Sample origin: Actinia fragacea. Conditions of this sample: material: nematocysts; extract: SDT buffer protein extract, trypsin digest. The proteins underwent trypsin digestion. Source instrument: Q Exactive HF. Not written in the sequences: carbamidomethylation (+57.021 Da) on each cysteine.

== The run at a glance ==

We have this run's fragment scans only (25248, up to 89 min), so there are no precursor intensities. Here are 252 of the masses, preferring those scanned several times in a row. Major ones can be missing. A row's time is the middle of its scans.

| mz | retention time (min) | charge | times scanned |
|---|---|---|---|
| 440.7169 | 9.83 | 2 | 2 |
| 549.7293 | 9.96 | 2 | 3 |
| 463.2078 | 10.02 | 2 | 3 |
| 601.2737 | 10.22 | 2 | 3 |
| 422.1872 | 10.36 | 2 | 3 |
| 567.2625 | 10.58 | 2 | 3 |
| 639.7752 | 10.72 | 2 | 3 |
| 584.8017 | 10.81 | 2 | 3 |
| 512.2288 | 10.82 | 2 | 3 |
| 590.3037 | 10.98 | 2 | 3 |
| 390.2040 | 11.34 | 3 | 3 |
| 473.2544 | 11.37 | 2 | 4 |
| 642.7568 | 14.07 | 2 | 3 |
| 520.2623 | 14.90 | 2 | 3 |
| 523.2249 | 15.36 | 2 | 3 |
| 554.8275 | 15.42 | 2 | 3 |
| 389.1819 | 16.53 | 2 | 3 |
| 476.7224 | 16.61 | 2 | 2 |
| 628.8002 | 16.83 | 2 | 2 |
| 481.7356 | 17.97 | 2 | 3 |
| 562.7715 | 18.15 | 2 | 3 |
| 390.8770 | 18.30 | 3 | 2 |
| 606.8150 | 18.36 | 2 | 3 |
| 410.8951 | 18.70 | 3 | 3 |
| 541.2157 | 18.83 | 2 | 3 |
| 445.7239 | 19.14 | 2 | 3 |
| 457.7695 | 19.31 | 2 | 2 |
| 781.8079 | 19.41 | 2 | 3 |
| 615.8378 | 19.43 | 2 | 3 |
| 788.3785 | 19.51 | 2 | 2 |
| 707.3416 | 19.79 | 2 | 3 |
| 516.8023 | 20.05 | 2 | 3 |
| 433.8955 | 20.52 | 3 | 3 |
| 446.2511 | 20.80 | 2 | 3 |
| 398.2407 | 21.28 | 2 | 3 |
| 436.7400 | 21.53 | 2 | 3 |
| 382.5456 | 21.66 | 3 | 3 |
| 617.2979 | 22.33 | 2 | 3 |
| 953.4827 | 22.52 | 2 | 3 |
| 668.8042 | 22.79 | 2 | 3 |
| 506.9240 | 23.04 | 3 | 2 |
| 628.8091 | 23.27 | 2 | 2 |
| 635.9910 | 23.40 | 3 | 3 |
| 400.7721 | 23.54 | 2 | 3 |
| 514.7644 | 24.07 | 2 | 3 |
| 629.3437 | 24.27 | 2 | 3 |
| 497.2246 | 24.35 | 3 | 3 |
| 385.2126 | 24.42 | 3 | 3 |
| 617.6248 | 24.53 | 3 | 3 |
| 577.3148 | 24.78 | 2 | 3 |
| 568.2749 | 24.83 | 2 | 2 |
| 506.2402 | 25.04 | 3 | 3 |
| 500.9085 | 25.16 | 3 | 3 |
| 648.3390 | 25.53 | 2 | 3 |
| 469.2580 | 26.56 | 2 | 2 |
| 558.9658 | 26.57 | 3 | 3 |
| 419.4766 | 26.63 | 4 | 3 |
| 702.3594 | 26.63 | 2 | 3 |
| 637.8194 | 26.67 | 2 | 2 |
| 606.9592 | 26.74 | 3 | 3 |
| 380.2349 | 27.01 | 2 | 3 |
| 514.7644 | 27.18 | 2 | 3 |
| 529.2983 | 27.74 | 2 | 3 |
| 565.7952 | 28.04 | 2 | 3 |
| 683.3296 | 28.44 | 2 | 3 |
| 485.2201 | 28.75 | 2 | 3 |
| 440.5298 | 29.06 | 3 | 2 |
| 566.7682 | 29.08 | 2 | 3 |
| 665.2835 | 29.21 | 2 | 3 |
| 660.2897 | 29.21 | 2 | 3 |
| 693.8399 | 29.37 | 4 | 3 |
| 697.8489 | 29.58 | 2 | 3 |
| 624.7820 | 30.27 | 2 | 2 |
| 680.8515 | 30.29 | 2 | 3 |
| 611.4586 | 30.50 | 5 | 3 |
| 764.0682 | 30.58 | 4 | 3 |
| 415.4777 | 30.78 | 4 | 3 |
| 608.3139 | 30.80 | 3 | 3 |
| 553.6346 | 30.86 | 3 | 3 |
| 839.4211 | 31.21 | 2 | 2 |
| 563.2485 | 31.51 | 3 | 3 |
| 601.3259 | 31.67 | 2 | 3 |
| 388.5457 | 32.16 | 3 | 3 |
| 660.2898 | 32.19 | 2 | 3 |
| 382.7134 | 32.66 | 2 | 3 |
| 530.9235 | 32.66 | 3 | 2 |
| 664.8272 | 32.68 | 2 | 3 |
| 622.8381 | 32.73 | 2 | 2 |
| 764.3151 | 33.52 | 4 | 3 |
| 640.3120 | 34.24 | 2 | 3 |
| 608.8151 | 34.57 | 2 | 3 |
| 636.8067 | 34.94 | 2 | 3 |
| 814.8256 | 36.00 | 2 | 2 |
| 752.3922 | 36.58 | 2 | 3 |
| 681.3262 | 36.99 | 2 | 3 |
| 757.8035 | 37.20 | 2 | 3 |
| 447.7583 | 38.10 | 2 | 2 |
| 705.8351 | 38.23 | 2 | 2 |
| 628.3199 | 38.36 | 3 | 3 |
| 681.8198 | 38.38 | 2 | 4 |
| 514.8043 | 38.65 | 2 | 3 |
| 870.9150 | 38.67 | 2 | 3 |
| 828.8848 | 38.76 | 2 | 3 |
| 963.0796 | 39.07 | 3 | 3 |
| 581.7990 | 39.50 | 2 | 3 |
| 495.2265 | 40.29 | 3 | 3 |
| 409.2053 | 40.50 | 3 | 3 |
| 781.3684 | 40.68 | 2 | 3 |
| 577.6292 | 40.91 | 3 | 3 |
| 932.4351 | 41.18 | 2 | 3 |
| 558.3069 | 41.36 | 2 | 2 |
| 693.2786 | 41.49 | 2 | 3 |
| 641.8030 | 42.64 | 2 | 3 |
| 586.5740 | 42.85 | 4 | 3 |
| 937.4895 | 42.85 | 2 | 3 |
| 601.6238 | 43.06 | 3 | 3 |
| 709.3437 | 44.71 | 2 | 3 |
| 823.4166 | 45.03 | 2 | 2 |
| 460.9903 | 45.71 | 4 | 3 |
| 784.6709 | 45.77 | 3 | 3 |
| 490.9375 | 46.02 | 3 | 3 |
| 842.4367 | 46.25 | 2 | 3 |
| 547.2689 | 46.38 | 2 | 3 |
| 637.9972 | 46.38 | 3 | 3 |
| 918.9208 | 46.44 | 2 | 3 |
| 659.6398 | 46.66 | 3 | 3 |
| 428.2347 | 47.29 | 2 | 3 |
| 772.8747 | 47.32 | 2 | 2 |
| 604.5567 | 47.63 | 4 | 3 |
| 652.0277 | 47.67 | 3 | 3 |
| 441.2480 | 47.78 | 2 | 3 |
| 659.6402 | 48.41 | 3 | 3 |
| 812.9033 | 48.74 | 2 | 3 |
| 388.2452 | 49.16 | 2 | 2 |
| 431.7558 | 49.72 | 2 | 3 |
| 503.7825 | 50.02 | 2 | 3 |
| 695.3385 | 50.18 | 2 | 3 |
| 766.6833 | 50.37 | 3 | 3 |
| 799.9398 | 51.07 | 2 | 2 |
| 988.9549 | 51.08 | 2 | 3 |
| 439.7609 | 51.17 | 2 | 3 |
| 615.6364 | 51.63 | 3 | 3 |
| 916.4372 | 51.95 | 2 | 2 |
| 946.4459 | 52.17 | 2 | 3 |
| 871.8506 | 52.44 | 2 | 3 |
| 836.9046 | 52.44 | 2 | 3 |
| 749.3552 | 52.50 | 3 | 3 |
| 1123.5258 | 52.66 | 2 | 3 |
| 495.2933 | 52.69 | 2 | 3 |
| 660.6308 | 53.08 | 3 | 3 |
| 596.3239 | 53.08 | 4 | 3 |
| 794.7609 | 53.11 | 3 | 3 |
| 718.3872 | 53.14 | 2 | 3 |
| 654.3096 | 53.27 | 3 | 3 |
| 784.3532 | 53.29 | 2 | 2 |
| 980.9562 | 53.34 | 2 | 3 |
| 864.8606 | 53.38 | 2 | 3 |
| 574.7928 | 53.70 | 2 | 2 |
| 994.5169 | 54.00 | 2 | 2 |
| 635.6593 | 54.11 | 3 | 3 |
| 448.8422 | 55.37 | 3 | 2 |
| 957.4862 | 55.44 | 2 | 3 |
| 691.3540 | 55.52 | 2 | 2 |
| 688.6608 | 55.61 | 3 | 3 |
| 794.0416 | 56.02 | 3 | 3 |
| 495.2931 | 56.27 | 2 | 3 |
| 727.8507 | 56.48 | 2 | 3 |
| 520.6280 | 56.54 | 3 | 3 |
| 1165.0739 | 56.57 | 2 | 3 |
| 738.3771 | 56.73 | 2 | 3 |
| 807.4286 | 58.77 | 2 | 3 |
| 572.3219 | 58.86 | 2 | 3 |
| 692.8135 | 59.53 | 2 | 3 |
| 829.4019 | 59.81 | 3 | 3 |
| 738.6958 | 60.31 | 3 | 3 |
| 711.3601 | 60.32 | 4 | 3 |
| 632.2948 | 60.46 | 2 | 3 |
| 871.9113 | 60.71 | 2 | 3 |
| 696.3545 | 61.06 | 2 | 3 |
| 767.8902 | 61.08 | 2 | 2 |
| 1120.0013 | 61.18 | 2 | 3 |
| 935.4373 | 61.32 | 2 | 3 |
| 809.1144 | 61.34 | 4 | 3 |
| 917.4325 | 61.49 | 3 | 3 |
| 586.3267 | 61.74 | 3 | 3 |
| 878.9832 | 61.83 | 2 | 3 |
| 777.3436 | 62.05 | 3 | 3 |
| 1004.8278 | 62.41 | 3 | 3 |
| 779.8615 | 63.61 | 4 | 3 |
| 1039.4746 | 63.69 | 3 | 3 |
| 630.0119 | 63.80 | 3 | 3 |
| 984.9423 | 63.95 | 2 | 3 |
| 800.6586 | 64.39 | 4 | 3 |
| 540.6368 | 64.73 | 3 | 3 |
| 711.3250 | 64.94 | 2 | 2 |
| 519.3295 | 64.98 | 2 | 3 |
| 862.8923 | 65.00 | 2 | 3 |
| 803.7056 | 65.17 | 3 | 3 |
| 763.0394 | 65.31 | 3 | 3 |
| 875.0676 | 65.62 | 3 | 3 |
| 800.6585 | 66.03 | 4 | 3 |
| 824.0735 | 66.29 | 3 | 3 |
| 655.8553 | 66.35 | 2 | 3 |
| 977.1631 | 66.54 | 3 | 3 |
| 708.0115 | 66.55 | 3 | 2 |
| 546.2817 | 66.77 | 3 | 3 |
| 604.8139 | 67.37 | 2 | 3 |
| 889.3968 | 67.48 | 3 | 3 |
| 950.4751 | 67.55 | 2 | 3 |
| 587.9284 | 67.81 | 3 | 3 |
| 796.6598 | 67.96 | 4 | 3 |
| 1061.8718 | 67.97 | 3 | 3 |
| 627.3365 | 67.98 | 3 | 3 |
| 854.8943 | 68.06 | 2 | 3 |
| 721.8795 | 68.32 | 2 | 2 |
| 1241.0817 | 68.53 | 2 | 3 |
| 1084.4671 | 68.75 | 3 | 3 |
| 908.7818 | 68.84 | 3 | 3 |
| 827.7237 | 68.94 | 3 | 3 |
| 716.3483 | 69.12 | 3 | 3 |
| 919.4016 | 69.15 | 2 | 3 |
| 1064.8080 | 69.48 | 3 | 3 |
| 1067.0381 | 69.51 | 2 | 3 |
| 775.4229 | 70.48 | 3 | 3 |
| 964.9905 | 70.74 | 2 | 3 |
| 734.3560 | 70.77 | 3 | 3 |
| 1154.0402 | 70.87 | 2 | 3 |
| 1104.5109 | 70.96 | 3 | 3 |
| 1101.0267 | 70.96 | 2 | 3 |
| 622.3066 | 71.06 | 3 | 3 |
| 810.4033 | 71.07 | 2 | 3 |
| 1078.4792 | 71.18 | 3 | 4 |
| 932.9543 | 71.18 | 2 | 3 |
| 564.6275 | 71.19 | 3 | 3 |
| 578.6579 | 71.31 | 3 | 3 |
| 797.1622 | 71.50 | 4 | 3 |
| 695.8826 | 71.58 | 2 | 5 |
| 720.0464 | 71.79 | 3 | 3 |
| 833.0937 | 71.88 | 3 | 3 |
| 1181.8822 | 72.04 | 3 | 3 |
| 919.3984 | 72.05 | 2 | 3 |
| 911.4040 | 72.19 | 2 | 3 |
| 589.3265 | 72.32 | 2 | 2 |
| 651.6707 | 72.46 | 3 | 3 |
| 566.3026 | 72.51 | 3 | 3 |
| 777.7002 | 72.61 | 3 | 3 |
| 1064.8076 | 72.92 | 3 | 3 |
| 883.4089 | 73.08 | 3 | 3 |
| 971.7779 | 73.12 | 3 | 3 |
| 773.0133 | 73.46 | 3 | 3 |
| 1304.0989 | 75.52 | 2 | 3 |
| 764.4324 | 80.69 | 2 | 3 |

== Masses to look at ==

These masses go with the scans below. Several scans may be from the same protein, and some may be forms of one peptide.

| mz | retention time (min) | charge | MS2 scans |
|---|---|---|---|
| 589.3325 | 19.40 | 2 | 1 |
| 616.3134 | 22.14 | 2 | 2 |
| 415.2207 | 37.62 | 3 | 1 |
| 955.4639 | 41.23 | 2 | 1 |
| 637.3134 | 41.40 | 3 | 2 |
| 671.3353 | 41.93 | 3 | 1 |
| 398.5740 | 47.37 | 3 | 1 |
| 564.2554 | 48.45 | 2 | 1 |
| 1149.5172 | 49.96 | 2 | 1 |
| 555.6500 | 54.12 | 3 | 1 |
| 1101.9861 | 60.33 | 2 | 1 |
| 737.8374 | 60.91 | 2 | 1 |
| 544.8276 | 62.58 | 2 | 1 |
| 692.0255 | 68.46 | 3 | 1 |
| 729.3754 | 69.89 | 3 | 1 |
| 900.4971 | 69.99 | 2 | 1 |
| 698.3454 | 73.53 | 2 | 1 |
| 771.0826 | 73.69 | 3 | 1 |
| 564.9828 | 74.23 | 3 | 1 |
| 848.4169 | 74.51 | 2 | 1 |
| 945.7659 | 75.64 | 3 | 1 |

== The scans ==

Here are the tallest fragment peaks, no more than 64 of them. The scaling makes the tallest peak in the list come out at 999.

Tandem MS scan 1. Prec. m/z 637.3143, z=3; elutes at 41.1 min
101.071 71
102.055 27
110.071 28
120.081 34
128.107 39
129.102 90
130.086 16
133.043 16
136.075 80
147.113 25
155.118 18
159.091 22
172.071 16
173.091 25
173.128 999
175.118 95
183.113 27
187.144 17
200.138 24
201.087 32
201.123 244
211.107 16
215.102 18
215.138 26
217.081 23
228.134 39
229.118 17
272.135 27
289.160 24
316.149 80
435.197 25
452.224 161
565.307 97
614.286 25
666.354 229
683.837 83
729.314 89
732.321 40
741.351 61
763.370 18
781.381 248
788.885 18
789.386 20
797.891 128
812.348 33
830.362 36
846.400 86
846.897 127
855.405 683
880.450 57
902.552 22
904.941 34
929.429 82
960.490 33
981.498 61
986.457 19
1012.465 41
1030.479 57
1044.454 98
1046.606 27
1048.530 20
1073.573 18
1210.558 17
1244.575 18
Labelled peaks: Y immonium = 136.075, a(2) = 173.128, y(1) = 175.118, b(2)-H2O = 183.113, internal TL-CO = 187.144, b(2) = 201.123, internal VD = 215.102, internal TL = 215.138, internal DT = 217.081, internal DI = 229.118, y(2)-NH3 = 272.135, y(2) = 289.160, b(3) = 316.149, y(3)-NH3 = 435.197, y(3) = 452.224, y(4) = 565.307, y(5) = 666.354, y(11)^2 = 683.837, y(12)^2 = 741.351, y(6)-H2O = 763.370, y(6) = 781.381, y(13)-H2O^2 = 788.885, y(13)-NH3^2 = 789.386, y(13)^2 = 797.891, y(14)-H2O^2 = 846.400, y(14)-NH3^2 = 846.897, y(14)^2 = 855.405, y(7) = 880.450, y(15)^2 = 904.941, b(8) = 929.429, y(8) = 981.498, b(9)-H2O = 1012.465, b(9) = 1030.479, y(10) = 1210.558, b(11) = 1244.575
Likeliest peptide: TVDIDRNDTVDTLYNR, very high
From: 10-formyltetrahydrofolate dehydrogenase (LOC116305890, A0A6P8IXC6, Actinia tenebrosa)

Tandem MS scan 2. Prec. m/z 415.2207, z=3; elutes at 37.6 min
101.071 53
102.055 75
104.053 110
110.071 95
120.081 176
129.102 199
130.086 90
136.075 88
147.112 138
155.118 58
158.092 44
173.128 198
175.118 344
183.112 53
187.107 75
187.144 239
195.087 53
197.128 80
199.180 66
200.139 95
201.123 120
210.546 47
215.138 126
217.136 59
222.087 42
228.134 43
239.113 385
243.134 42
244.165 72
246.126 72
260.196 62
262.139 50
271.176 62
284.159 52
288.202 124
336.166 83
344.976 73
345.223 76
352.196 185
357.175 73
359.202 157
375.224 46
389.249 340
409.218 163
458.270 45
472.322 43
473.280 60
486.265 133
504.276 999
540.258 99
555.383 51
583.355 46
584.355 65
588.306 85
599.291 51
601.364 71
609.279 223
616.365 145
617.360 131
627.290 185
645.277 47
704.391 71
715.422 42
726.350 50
Labelled peaks: M immonium = 104.053, H immonium = 110.071, y(1)-NH3 = 158.092, internal SI-CO = 173.128, y(1) = 175.118, internal SI-H2O = 183.112, internal TL-CO = 187.144, internal TL-H2O = 197.128, internal SI = 201.123, internal TL = 215.138, b(2) = 239.113, y(2)-NH3 = 271.176, y(2) = 288.202, b(3) = 352.196, y(3) = 389.249, b(4) = 409.218, y(4)-H2O = 486.265, y(4) = 504.276, b(5) = 540.258, a(6) = 599.291, b(6)-H2O = 609.279, y(5) = 617.360, b(6) = 627.290, y(6) = 704.391
Likeliest peptide: THIGMSIDTLR, very high
From: 10-formyltetrahydrofolate dehydrogenase (LOC116305890, A0A6P8IXC6, Actinia tenebrosa)

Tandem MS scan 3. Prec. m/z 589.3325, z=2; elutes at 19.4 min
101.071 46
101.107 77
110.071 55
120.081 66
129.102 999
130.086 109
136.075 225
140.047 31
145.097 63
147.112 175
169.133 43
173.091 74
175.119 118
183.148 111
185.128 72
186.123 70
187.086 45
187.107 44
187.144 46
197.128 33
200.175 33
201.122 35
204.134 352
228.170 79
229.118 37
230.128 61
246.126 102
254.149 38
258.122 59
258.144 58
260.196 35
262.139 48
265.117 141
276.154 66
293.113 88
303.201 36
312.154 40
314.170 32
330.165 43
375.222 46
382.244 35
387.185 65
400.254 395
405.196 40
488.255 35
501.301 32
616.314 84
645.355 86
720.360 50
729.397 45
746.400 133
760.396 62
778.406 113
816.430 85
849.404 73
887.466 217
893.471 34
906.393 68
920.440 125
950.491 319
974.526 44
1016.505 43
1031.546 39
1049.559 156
Labelled peaks: a(1) = 101.107, F immonium = 120.081, y(1)-H2O = 129.102, y(1)-NH3 = 130.086, y(1) = 147.112, y(2)-H2O = 186.123, y(2)-NH3 = 187.107, a(2) = 200.175, y(2) = 204.134, b(2) = 228.170, internal PVG = 254.149, y(3) = 303.201, y(4)-H2O = 382.244, y(4) = 400.254, y(5) = 501.301, y(7) = 645.355, y(8) = 746.400, b(8)-H2O = 760.396, b(8) = 778.406, y(9) = 893.471, y(10) = 950.491, b(10) = 974.526, b(11) = 1031.546, y(11) = 1049.559
Likeliest peptide: KVGFTGSTPVGK, very high
From: 10-formyltetrahydrofolate dehydrogenase (LOC116305890, A0A6P8IXC6, Actinia tenebrosa)
Another precursor seems to contribute: YEASLQNAQR/2 at m/z 590.29, with y(1) = 175.119, b(2) = 293.113, y(4) = 488.255, y(5) = 616.314, y(6) = 729.397, y(7) = 816.430, y(8) = 887.466, y(9) = 1016.505

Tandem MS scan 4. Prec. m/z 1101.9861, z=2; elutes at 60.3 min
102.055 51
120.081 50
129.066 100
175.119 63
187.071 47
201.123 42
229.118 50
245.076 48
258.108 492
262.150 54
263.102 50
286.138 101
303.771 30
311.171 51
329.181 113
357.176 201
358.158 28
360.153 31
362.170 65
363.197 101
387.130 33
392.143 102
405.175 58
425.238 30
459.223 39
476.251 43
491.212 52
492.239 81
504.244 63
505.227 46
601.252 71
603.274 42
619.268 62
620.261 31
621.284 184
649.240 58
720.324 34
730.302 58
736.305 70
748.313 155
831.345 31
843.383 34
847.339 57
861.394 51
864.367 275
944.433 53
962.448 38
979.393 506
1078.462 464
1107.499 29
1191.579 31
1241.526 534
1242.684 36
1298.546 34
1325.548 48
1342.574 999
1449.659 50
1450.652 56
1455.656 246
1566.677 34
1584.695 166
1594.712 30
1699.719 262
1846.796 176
Labelled peaks: -
Likeliest peptide: no reliable match

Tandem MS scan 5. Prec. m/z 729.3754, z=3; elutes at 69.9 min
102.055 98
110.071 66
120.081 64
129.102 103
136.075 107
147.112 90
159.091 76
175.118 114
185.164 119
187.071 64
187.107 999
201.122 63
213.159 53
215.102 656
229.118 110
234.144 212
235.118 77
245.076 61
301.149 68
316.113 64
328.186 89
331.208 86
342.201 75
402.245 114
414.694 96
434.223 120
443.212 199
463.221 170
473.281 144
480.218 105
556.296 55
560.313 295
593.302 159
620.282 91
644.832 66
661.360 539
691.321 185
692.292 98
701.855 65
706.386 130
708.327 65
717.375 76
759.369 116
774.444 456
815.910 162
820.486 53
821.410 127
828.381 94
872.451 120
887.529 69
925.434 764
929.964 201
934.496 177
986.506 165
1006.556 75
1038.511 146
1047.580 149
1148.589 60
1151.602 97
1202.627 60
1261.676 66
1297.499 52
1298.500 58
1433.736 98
Labelled peaks: -
Likeliest peptide: not identified
A peptide near this m/z would explain some peaks: NSVGSDCYVADEIITSAAGVR/3 at m/z 728.68, with y(1) = 175.118, b(3) = 301.149, y(3) = 331.208, y(4) = 402.245, y(5) = 473.281, y(6) = 560.313, y(7) = 661.360, y(8) = 774.444, y(9) = 887.529, b(12) = 1297.499

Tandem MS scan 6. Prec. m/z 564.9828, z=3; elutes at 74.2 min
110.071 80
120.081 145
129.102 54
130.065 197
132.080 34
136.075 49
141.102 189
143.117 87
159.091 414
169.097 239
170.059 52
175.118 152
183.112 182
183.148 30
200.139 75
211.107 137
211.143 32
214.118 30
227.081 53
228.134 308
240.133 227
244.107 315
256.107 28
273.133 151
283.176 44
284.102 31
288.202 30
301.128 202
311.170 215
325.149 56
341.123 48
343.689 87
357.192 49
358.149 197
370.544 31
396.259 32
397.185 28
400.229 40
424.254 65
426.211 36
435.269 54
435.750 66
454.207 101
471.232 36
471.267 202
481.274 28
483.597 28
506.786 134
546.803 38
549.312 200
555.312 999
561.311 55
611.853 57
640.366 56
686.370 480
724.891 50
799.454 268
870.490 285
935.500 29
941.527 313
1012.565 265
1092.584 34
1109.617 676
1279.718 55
Labelled peaks: H immonium = 110.071, F immonium = 120.081, internal PA-CO = 141.102, W immonium = 159.091, internal PA = 169.097, y(1) = 175.118, internal LP-CO = 183.148, a(2) = 200.139, b(2)-NH3 = 211.107, internal LP = 211.143, internal AAA = 214.118, b(2) = 228.134, internal PAA = 240.133, internal WG = 244.107, internal NW-CO = 273.133, y(2) = 288.202, internal NW = 301.128, internal PAAA = 311.170, y(5)^2 = 343.689, internal WGL = 357.192, internal NWG = 358.149, b(3)-NH3 = 397.185, y(6)^2 = 400.229, internal PAAAL = 424.254, y(3) = 435.269, y(7)^2 = 435.750, b(4)-NH3 = 454.207, b(4) = 471.232, y(8)^2 = 471.267, y(9)^2 = 506.786, y(10)-NH3^2 = 546.803, y(4) = 549.312, y(10)^2 = 555.312, internal PAAALH = 561.311, y(11)^2 = 611.853, y(12)^2 = 640.366, y(5) = 686.370, y(13)-NH3^2 = 724.891, y(6) = 799.454, y(7) = 870.490, y(8) = 941.527, y(9) = 1012.565, y(10)-NH3 = 1092.584, y(10) = 1109.617, y(12) = 1279.718
Likeliest peptide: INWGLPAAALHNFIR, very high
From: 10-formyltetrahydrofolate dehydrogenase (LOC116305890, A0A6P8IXC6, Actinia tenebrosa)

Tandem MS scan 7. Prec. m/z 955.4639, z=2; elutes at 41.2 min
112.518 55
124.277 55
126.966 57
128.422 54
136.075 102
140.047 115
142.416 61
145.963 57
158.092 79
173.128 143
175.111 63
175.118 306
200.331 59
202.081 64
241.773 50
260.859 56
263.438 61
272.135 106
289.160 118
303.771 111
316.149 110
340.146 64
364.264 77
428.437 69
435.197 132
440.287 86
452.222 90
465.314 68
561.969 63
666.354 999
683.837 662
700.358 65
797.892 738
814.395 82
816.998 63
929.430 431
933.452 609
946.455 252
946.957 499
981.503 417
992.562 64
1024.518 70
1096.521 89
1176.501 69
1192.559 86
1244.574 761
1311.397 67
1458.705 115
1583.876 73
Same neutral mass as scan 1, at another charge and at about the same time. The peaks in common include scan 1's b(11), y(1), y(2), y(3), y(5), y(8), y(11)^2 and y(13)^2.
Labelled peaks: Y immonium = 136.075, y(1)-NH3 = 158.092, a(2) = 173.128, y(1) = 175.118, y(2)-NH3 = 272.135, y(2) = 289.160, b(3) = 316.149, y(3)-NH3 = 435.197, y(3) = 452.222, y(5) = 666.354, y(11)^2 = 683.837, b(6) = 700.358, y(13)^2 = 797.892, b(7) = 814.395, b(8) = 929.430, p-H2O^2 = 946.455, p-NH3^2 = 946.957, y(8) = 981.503, y(9) = 1096.521, y(10)-H2O = 1192.559, b(11) = 1244.574, b(13) = 1458.705
Likeliest peptide: TVDIDRNDTVDTLYNR, very high
From: 10-formyltetrahydrofolate dehydrogenase (LOC116305890, A0A6P8IXC6, Actinia tenebrosa)

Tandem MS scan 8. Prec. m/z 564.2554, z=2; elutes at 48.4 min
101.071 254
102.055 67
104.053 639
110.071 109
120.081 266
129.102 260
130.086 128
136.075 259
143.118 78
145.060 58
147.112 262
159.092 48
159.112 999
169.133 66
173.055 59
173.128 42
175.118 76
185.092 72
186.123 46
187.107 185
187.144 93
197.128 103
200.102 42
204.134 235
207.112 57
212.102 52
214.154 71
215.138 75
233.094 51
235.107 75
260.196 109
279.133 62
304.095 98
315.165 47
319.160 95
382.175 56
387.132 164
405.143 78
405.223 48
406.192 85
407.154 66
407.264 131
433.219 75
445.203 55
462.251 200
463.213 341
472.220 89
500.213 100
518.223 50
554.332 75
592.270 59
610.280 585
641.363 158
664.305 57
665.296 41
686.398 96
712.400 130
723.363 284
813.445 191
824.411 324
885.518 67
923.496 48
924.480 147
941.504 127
Labelled peaks: M immonium = 104.053, F immonium = 120.081, y(1)-H2O = 129.102, y(1)-NH3 = 130.086, a(2) = 145.060, y(1) = 147.112, b(2) = 173.055, y(2)-H2O = 186.123, y(2)-NH3 = 187.107, internal TL-CO = 187.144, internal TL-H2O = 197.128, y(2) = 204.134, internal TL = 215.138, internal MT = 233.094, b(3) = 304.095, y(3) = 319.160, b(4)-H2O = 387.132, b(4) = 405.143, y(4) = 406.192, internal FGSD = 407.154, y(5)-H2O = 445.203, y(5) = 463.213, b(5)-H2O = 500.213, b(5) = 518.223, y(6)-H2O = 592.270, y(6) = 610.280, b(6) = 665.296, y(7) = 723.363, y(8) = 824.411
Likeliest peptide: DGMTLFGSDGK, very high
From: 10-formyltetrahydrofolate dehydrogenase (LOC116305890, A0A6P8IXC6, Actinia tenebrosa)

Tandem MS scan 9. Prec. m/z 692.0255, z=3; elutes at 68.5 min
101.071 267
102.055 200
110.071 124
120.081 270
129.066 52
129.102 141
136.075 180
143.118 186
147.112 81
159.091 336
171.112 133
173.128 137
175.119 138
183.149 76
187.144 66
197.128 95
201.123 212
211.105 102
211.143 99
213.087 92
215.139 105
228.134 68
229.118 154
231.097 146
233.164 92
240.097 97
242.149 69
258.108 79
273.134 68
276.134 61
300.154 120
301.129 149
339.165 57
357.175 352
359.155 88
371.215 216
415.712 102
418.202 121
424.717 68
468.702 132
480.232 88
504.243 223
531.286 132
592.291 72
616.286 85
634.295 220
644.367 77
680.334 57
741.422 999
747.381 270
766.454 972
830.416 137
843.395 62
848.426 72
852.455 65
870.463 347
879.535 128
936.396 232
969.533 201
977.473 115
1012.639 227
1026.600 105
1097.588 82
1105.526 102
Labelled peaks: Q immonium = 101.071, E immonium = 102.055, H immonium = 110.071, F immonium = 120.081, Y immonium = 136.075, y(1) = 175.119, internal PL-CO = 183.149, internal LT-CO = 187.144, internal LT-H2O = 197.128, internal VE-CO = 201.123, internal VE-H2O = 211.105, internal PL = 211.143, internal TE-H2O = 213.087, internal LT = 215.139, internal QV = 228.134, internal VE = 229.118, internal TE = 231.097, internal EQ-H2O = 240.097, internal EQ = 258.108, a(2) = 273.134, b(2) = 301.129, internal EQV-H2O = 339.165, internal EQV = 357.175, internal TEQ = 359.155, y(6)^2 = 371.215, b(7)-H2O^2 = 415.712, y(3) = 418.202, b(7)^2 = 424.717, b(8)-H2O^2 = 480.232, y(4) = 531.286, b(5)-H2O = 616.286, b(5) = 634.295, y(5) = 644.367, y(6) = 741.422, b(6) = 747.381, b(7)-H2O = 830.416, b(7) = 848.426, y(7)-H2O = 852.455, y(7) = 870.463, y(8) = 969.533, b(8) = 977.473, y(9) = 1097.588, b(9) = 1105.526
Likeliest peptide: HYFSVLTEQVEPLLNER, very high
From: Uncharacterized protein LOC116308077 (LOC116308077, A0A6P8J941, Actinia tenebrosa)

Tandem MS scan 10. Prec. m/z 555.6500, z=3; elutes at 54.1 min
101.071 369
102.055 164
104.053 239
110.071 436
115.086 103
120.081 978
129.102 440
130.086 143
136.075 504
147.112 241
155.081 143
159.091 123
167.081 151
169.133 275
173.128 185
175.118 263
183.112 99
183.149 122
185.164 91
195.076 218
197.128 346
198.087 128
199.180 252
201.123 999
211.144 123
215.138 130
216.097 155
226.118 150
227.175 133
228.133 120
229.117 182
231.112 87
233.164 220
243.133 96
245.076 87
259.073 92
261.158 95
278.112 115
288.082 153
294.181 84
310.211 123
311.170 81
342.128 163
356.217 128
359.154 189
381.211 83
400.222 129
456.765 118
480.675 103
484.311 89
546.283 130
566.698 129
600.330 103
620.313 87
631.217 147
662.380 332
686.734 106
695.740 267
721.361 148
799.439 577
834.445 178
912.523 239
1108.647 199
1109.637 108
Labelled peaks: Q immonium = 101.071, H immonium = 110.071, y(1) = 175.118, a(2) = 201.123, b(2) = 229.117, internal LPV = 310.211, y(7)^2 = 400.222, y(8)^2 = 456.765, y(6) = 662.380, y(7) = 799.439, y(8) = 912.523, y(10) = 1108.647
Likeliest peptide: DLQSLPVIHSSVITR, high
From: Protein transport protein Sec24A-like (LOC116307682, A0A6P8J2N8, Actinia tenebrosa)

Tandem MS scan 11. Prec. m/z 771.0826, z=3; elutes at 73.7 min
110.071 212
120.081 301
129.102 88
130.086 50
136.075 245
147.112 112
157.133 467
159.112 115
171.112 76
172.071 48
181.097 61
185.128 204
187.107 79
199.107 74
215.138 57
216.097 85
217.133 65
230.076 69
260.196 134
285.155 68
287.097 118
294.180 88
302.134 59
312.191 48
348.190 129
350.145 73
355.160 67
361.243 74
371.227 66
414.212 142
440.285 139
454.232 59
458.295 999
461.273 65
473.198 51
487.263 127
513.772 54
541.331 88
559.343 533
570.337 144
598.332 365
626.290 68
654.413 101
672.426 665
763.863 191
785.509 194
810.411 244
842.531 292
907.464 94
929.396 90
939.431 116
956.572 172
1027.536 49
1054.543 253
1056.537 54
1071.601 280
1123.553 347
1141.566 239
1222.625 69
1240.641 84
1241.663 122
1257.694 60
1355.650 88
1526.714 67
Labelled peaks: H immonium = 110.071, F immonium = 120.081, y(1)-H2O = 129.102, y(1)-NH3 = 130.086, Y immonium = 136.075, y(1) = 147.112, a(2) = 157.133, internal SV-CO = 159.112, internal GL = 171.112, internal NG = 172.071, internal TP-H2O = 181.097, b(2) = 185.128, internal SV = 187.107, internal TP = 199.107, internal LT = 215.138, internal DN = 230.076, y(2) = 260.196, internal NGL = 285.155, internal DNG = 287.097, internal LTP-H2O = 294.180, internal SVD = 302.134, internal LTP = 312.191, b(3) = 348.190, internal HPD = 350.145, y(3) = 361.243, internal YLH = 414.212, y(4)-H2O = 440.285, b(8)^2 = 454.232, y(4) = 458.295, b(4) = 461.273, y(5)-H2O = 541.331, y(5) = 559.343, a(5) = 570.337, b(5) = 598.332, y(6)-H2O = 654.413, y(6) = 672.426, b(14)^2 = 763.863, y(7) = 785.509, b(7) = 810.411, y(8) = 842.531, b(8) = 907.464, y(9) = 956.572, y(10) = 1071.601, b(10)-H2O = 1123.553, b(10) = 1141.566, b(11)-H2O = 1222.625, b(11) = 1240.641, y(12) = 1257.694, b(12) = 1355.650, b(14) = 1526.714
Likeliest peptide: AIYLHPDPFSVDNGLLTPTLK, very high
From: Long-chain-fatty-acid--CoA ligase (LOC116286490, A0A6P8H8X4, Actinia tenebrosa)

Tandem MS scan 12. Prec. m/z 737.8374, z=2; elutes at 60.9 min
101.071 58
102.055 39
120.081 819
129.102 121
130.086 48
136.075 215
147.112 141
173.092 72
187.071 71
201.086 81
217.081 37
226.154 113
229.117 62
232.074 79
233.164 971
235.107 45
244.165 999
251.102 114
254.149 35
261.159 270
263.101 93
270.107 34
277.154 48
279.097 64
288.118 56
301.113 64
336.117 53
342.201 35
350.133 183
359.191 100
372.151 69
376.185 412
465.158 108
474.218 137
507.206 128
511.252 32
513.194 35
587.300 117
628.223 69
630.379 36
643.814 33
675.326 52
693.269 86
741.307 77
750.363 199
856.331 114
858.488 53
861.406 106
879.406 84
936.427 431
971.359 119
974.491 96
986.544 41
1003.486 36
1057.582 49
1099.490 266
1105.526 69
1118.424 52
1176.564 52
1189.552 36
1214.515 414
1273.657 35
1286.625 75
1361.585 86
Labelled peaks: E immonium = 102.055, F immonium = 120.081, y(1)-H2O = 129.102, y(1)-NH3 = 130.086, Y immonium = 136.075, y(1) = 147.112, internal GE = 187.071, y(2)-H2O = 226.154, internal LD = 229.117, a(2) = 233.164, internal FD-CO = 235.107, y(2) = 244.165, internal DY-CO = 251.102, b(2) = 261.159, internal FD = 263.101, internal YL = 277.154, internal DY = 279.097, internal DYG = 336.117, internal YGE = 350.133, y(3) = 359.191, b(3) = 376.185, internal DYGE = 465.158, y(4) = 474.218, internal YLDD = 507.206, internal YGEY = 513.194, y(5) = 587.300, y(6) = 750.363, y(7) = 879.406, y(8) = 936.427, y(9) = 1099.490, y(10) = 1214.515, y(11) = 1361.585
Likeliest peptide: LFDYGEYLDDPK, very high
From: Uncharacterized protein LOC116308077 (LOC116308077, A0A6P8J941, Actinia tenebrosa)

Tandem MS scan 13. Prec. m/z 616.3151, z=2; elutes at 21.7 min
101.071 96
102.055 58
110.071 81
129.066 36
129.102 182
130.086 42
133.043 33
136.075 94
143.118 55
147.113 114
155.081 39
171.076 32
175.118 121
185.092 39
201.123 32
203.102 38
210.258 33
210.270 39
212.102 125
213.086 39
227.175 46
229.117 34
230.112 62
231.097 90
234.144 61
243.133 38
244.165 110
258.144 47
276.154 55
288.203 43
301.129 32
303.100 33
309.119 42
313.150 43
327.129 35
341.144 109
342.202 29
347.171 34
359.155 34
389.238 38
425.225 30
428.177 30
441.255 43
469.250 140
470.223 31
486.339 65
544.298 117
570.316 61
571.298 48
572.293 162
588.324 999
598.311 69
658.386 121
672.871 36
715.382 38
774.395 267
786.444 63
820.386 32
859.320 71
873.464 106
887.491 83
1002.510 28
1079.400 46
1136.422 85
Labelled peaks: a(2) = 101.071, E immonium = 102.055, b(2) = 129.066, y(1)-H2O = 129.102, y(1)-NH3 = 130.086, y(1) = 147.113, internal PS = 185.092, internal IS = 201.123, internal TE-CO = 203.102, b(3)-H2O = 212.102, internal TE-H2O = 213.086, internal EV = 229.117, b(3) = 230.112, internal TE = 231.097, y(2) = 234.144, internal SGI = 258.144, b(4)-H2O = 341.144, b(4) = 359.155, y(8) = 774.395, y(9) = 873.464, y(10) = 1002.510
Likeliest peptide: GATEVGEPSGISK, very high
From: Uncharacterized protein LOC116299197 (LOC116299197, A0A6P8I555, Actinia tenebrosa)

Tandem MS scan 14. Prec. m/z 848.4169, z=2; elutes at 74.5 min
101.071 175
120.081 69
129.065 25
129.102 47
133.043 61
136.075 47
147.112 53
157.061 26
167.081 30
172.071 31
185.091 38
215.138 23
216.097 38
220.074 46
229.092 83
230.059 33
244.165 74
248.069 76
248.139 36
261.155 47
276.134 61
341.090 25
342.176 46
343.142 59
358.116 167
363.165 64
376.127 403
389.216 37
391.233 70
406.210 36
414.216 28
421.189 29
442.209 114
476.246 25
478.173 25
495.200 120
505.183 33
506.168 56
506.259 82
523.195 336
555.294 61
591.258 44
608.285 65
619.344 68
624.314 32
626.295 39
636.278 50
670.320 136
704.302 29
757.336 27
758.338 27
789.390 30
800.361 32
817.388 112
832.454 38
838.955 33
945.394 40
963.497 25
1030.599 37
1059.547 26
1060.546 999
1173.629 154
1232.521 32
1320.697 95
Labelled peaks: Q immonium = 101.071, F immonium = 120.081, y(1)-H2O = 129.102, a(1) = 133.043, y(1) = 147.112, internal SQ = 216.097, a(2) = 220.074, b(2)-H2O = 230.059, y(2) = 244.165, b(2) = 248.069, internal QF-CO = 248.139, internal QF = 276.134, internal PMN = 343.142, b(3)-H2O = 358.116, internal SQF = 363.165, b(3) = 376.127, internal QFI = 389.216, y(3) = 391.233, internal PMNV = 442.209, internal SQFI = 476.246, a(4) = 495.200, b(4)-H2O = 505.183, b(4)-NH3 = 506.168, y(4) = 506.259, b(4) = 523.195, internal PMNVI = 555.294, a(5) = 608.285, y(5) = 619.344, b(5) = 636.278, internal PMNVID = 670.320, y(7) = 832.454, y(8) = 963.497, y(9) = 1060.546, y(10) = 1173.629, y(11) = 1320.697
Likeliest peptide: CSQFIPMNVIDFPK, very high
From: 10-formyltetrahydrofolate dehydrogenase (LOC116305890, A0A6P8IXC6, Actinia tenebrosa)

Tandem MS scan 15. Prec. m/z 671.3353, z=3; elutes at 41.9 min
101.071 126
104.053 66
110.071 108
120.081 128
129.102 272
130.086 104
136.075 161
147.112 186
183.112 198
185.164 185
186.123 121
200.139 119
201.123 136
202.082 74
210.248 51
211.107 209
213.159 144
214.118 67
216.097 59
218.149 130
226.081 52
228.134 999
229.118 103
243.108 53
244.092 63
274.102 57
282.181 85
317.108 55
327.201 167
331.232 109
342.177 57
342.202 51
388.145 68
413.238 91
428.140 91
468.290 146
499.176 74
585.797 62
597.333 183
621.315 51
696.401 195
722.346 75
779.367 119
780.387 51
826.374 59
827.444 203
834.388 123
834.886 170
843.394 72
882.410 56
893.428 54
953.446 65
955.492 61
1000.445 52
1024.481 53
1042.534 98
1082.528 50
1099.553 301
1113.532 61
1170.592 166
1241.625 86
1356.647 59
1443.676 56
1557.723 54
Labelled peaks: Q immonium = 101.071, M immonium = 104.053, H immonium = 110.071, y(1)-H2O = 129.102, y(1)-NH3 = 130.086, y(1) = 147.112, internal NV-CO = 186.123, a(2) = 200.139, y(2)-NH3 = 201.123, internal NS = 202.082, b(2)-NH3 = 211.107, internal NV = 214.118, internal SQ = 216.097, y(2) = 218.149, b(2) = 228.134, internal VE = 229.118, internal QN = 243.108, internal SDA = 274.102, internal NSD = 317.108, b(3) = 327.201, y(3) = 331.232, internal NVQ = 342.177, internal NSDA = 388.145, y(4) = 468.290, y(11)^2 = 585.797, y(5) = 597.333, y(12)^2 = 621.315, y(6) = 696.401, y(14)^2 = 722.346, y(15)^2 = 779.367, y(7) = 827.444, y(16)-H2O^2 = 834.388, y(16)-NH3^2 = 834.886, y(16)^2 = 843.394, y(8) = 955.492, y(9) = 1042.534, y(10)-NH3 = 1082.528, y(10) = 1099.553, y(11) = 1170.592, y(12) = 1241.625, y(13) = 1356.647, y(14) = 1443.676, y(15) = 1557.723
Likeliest peptide: INVQNSDAAGSQMVEHLAK, very high
From: Uncharacterized protein LOC116308077 (LOC116308077, A0A6P8J941, Actinia tenebrosa)

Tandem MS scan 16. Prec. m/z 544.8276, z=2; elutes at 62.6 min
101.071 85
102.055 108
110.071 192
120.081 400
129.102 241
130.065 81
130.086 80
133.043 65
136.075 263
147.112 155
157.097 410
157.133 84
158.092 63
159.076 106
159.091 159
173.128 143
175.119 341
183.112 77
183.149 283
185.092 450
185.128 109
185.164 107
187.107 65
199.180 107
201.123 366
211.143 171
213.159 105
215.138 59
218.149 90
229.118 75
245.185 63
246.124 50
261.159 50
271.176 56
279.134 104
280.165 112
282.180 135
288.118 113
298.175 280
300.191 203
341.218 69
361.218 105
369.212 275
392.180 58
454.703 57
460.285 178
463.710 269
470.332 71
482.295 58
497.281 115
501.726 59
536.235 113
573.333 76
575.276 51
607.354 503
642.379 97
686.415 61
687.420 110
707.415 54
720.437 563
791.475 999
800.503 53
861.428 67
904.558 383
Labelled peaks: F immonium = 120.081, a(2) = 157.097, internal IA-CO = 157.133, y(1)-NH3 = 158.092, y(1) = 175.119, internal PI-CO = 183.149, b(2) = 185.092, internal IA = 185.128, internal VS = 187.107, internal PI = 211.143, internal LF = 261.159, b(3)-H2O = 280.165, internal PIA = 282.180, b(3) = 298.175, a(4) = 341.218, y(3) = 361.218, b(4) = 369.212, y(4) = 460.285, b(5) = 482.295, y(5) = 607.354, y(6) = 720.437, y(7) = 791.475, y(8) = 904.558
Likeliest peptide: SPIALFVSVR, very high
From: Uncharacterized protein LOC116308077 (LOC116308077, A0A6P8J941, Actinia tenebrosa)

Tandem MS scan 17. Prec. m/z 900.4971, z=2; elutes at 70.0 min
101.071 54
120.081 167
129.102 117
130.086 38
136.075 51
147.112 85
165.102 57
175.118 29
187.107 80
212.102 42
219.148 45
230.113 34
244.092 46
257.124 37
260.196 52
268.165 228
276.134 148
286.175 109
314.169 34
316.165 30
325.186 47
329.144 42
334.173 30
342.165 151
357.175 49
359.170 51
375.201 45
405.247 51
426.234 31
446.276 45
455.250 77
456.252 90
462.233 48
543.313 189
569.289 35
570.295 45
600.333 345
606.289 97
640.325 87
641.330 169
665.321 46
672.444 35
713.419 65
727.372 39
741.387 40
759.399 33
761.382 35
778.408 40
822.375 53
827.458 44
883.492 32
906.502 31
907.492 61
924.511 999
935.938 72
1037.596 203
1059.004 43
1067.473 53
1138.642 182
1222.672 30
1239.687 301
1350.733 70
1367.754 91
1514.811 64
Labelled peaks: Q immonium = 101.071, F immonium = 120.081, y(1)-H2O = 129.102, y(1)-NH3 = 130.086, y(1) = 147.112, b(2) = 187.107, internal PN = 212.102, internal QT = 230.113, y(2) = 260.196, b(3)-H2O = 268.165, internal FQ = 276.134, b(3) = 286.175, internal SVF-H2O = 316.165, internal LPN = 325.186, internal SVF = 334.173, internal VFQ = 375.201, internal TLPN = 426.234, internal SVFQ = 462.233, y(5) = 543.313, y(6) = 600.333, y(7) = 713.419, y(8) = 827.458, y(9)-H2O = 906.502, y(9)-NH3 = 907.492, y(9) = 924.511, y(10) = 1037.596, y(11) = 1138.642, y(12)-NH3 = 1222.672, y(12) = 1239.687, y(13)-NH3 = 1350.733, y(13) = 1367.754, y(14) = 1514.811
Likeliest peptide: VSVFQTTLPNIGPGELK, very high
From: Protein transport protein Sec24A-like (LOC116307682, A0A6P8J2N8, Actinia tenebrosa)

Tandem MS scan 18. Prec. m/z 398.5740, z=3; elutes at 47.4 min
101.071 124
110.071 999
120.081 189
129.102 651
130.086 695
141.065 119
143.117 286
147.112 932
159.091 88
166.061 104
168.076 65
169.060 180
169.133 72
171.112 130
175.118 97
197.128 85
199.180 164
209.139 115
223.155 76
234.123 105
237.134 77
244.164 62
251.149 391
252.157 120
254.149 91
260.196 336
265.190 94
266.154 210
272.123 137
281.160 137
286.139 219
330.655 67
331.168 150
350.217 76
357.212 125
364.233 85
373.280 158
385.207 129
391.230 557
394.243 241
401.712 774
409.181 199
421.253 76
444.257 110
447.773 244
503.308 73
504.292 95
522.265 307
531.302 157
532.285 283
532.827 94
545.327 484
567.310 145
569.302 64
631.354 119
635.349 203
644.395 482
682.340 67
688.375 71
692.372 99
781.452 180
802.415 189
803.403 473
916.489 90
Labelled peaks: a(1) = 101.071, H immonium = 110.071, y(1)-H2O = 129.102, y(1)-NH3 = 130.086, internal GL-CO = 143.117, y(1) = 147.112, b(2)-H2O = 168.076, b(2)-NH3 = 169.060, internal GL = 171.112, internal HV-CO = 209.139, internal LH-CO = 223.155, internal HV = 237.134, internal LH = 251.149, y(2) = 260.196, b(5)-H2O^2 = 266.154, internal VGD = 272.123, b(3)-H2O = 281.160, internal GDI = 286.139, internal LHV = 350.217, internal LLH = 364.233, y(3) = 373.280, internal VGDI = 385.207, y(7)^2 = 391.230, b(4)-H2O = 394.243, b(8)-H2O^2 = 401.712, internal HVGD = 409.181, internal GLLH = 421.253, y(8)^2 = 447.773, b(5)-H2O = 531.302, b(5)-NH3 = 532.285, y(10)^2 = 532.827, y(5) = 545.327, b(6)-NH3 = 631.354, y(6) = 644.395, b(7)-NH3 = 688.375, y(7) = 781.452, b(8)-H2O = 802.415, b(8)-NH3 = 803.403, b(9)-NH3 = 916.489
Likeliest peptide: QGLLHVGDIIK selected as M+1, high
From: MAGUK p55 subfamily member 6-like isoform X1 (LOC116295784, A0A6P8HW41, Actinia tenebrosa)

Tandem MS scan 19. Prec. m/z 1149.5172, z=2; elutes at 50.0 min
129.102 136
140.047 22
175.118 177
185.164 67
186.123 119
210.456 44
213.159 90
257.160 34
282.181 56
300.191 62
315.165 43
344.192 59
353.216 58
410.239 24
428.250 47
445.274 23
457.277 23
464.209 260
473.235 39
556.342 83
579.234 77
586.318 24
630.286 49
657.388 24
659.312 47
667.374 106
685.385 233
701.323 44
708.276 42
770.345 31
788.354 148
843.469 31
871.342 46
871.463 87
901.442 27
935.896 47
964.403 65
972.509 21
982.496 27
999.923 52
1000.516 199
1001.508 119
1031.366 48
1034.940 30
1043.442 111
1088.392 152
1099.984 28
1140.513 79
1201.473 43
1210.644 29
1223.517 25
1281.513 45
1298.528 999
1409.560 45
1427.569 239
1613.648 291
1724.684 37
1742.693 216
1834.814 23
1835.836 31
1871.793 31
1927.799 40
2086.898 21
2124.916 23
Labelled peaks: -
Likeliest peptide: no peptide assigned

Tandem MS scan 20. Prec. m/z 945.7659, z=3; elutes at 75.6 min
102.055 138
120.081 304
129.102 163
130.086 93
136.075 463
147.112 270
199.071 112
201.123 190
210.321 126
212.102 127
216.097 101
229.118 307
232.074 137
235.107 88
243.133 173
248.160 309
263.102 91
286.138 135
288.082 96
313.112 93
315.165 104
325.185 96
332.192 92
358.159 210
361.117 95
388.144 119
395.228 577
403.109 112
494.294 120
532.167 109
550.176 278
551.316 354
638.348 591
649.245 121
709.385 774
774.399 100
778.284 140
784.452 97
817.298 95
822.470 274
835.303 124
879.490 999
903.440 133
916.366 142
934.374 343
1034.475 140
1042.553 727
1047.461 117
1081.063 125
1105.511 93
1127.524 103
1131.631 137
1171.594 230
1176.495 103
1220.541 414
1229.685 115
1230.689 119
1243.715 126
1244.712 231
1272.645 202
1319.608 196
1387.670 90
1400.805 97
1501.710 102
Labelled peaks: E immonium = 102.055, F immonium = 120.081, y(1)-H2O = 129.102, y(1)-NH3 = 130.086, Y immonium = 136.075, y(1) = 147.112, internal ASG = 216.097, a(2) = 235.107, internal LE = 243.133, y(2) = 248.160, b(2) = 263.102, internal VEG = 286.138, internal DDG = 288.082, internal ASGV = 315.165, internal SAND = 388.144, y(3) = 395.228, internal DDGD = 403.109, y(4) = 494.294, b(5)-H2O = 532.167, b(5) = 550.176, y(5) = 551.316, y(6) = 638.348, b(6) = 649.245, y(7) = 709.385, b(7) = 778.284, b(8)-H2O = 817.298, y(8) = 822.470, b(8) = 835.303, y(9) = 879.490, b(9)-H2O = 916.366, b(9) = 934.374, y(10) = 1042.553, b(10) = 1047.461, y(11) = 1171.594, b(11) = 1176.495, y(12) = 1272.645, y(13) = 1387.670, y(14) = 1501.710
Likeliest peptide: FDDGDVEGVLESANDTEYGLASGVFTK, very high
From: 10-formyltetrahydrofolate dehydrogenase (LOC116305890, A0A6P8IXC6, Actinia tenebrosa)
Another precursor seems to contribute: DLESQVDAMEAELENAK/2 at m/z 946.43, with b(2) = 229.118, y(3) = 332.192, b(3) = 358.159, y(7) = 774.399, y(8) = 903.440, y(9) = 1034.475, y(10) = 1105.511, y(11) = 1220.541, y(12) = 1319.608

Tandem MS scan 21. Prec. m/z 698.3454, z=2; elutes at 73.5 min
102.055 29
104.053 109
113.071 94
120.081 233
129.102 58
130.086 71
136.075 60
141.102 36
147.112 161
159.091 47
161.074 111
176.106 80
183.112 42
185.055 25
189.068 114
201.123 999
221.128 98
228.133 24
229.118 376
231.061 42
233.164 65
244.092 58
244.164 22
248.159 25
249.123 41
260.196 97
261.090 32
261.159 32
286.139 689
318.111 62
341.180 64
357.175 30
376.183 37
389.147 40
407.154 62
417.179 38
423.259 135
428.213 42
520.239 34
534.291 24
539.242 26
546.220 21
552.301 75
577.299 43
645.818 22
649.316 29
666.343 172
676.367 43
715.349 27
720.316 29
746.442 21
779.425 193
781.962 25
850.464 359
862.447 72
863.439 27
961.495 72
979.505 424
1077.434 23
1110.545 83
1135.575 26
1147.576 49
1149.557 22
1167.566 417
Labelled peaks: E immonium = 102.055, M immonium = 104.053, y(1)-H2O = 129.102, y(1)-NH3 = 130.086, Y immonium = 136.075, y(1) = 147.112, internal GM-CO = 161.074, internal GM = 189.068, a(2) = 201.123, internal LN = 228.133, b(2) = 229.118, internal NE = 244.092, y(2) = 260.196, internal ME = 261.090, b(3) = 286.139, internal GME = 318.111, internal LNE = 357.175, internal GMEA = 389.147, internal NEY = 407.154, b(4) = 417.179, y(3) = 423.259, internal EALN = 428.213, internal LNEY = 520.239, y(4)-H2O = 534.291, b(5) = 546.220, y(4) = 552.301, y(5)-NH3 = 649.316, y(5) = 666.343, y(6) = 779.425, y(7) = 850.464, y(8)-H2O = 961.495, y(8) = 979.505, y(9) = 1110.545, y(10)-H2O = 1149.557, y(10) = 1167.566
Likeliest peptide: DLGMEALNEYLK, very high
From: 10-formyltetrahydrofolate dehydrogenase (LOC116305890, A0A6P8IXC6, Actinia tenebrosa)

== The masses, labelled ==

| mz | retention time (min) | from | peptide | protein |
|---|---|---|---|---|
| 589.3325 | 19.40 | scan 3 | KVGFTGSTPVGK | 10-formyltetrahydrofolate dehydrogenase (A0A6P8IXC6) |
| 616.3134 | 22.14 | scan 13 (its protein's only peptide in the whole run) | GATEVGEPSGISK | Uncharacterized protein LOC116299197 (A0A6P8I555) (rests on one peptide) |
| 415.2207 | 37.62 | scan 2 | THIGMSIDTLR | 10-formyltetrahydrofolate dehydrogenase (A0A6P8IXC6) |
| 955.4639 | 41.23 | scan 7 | TVDIDRNDTVDTLYNR | 10-formyltetrahydrofolate dehydrogenase (A0A6P8IXC6) |
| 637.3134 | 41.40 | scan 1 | TVDIDRNDTVDTLYNR | 10-formyltetrahydrofolate dehydrogenase (A0A6P8IXC6) |
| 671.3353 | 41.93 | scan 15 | INVQNSDAAGSQMVEHLAK | Uncharacterized protein LOC116308077 (A0A6P8J941) |
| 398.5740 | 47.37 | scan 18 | QGLLHVGDIIK selected as M+1 | MAGUK p55 subfamily member 6-like isoform X1 (A0A6P8HW41) |
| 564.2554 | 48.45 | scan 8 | DGMTLFGSDGK | 10-formyltetrahydrofolate dehydrogenase (A0A6P8IXC6) |
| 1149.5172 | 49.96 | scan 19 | unknown | - |
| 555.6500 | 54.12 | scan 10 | DLQSLPVIHSSVITR | Protein transport protein Sec24A-like (A0A6P8J2N8) |
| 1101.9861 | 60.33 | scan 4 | unknown | - |
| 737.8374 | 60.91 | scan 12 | LFDYGEYLDDPK | Uncharacterized protein LOC116308077 (A0A6P8J941) |
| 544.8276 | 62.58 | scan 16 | SPIALFVSVR | Uncharacterized protein LOC116308077 (A0A6P8J941) |
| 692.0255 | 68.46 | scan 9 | HYFSVLTEQVEPLLNER | Uncharacterized protein LOC116308077 (A0A6P8J941) |
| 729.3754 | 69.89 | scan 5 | unknown | - |
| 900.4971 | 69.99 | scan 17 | VSVFQTTLPNIGPGELK | Protein transport protein Sec24A-like (A0A6P8J2N8) |
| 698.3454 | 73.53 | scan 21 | DLGMEALNEYLK | 10-formyltetrahydrofolate dehydrogenase (A0A6P8IXC6) |
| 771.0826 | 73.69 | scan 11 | AIYLHPDPFSVDNGLLTPTLK | Long-chain-fatty-acid--CoA ligase (A0A6P8H8X4) |
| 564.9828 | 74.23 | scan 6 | INWGLPAAALHNFIR | 10-formyltetrahydrofolate dehydrogenase (A0A6P8IXC6) |
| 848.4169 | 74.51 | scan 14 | CSQFIPMNVIDFPK | 10-formyltetrahydrofolate dehydrogenase (A0A6P8IXC6) |
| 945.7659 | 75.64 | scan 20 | FDDGDVEGVLESANDTEYGLASGVFTK | 10-formyltetrahydrofolate dehydrogenase (A0A6P8IXC6) |

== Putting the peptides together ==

- Scans 1, 2, 3, 6, 7, 8, 14, 20 and 21: 8 peptides of 10-formyltetrahydrofolate dehydrogenase (LOC116305890, A0A6P8IXC6, Actinia tenebrosa). These scans cover residues 111-124, 176-191, 237-251, 301-311, 545-555, 669-680, 839-865 and 907-918 of its 926 residues.
- Scans 9, 12, 15 and 16: 4 peptides of Uncharacterized protein LOC116308077 (LOC116308077, A0A6P8J941, Actinia tenebrosa). These scans cover residues 576-587, 594-610, 903-912 and 951-969 of its 1274 residues.
- Scans 10 and 17: 2 peptides of Protein transport protein Sec24A-like (LOC116307682, A0A6P8J2N8, Actinia tenebrosa). These scans cover residues 554-568 and 772-788 of its 1233 residues.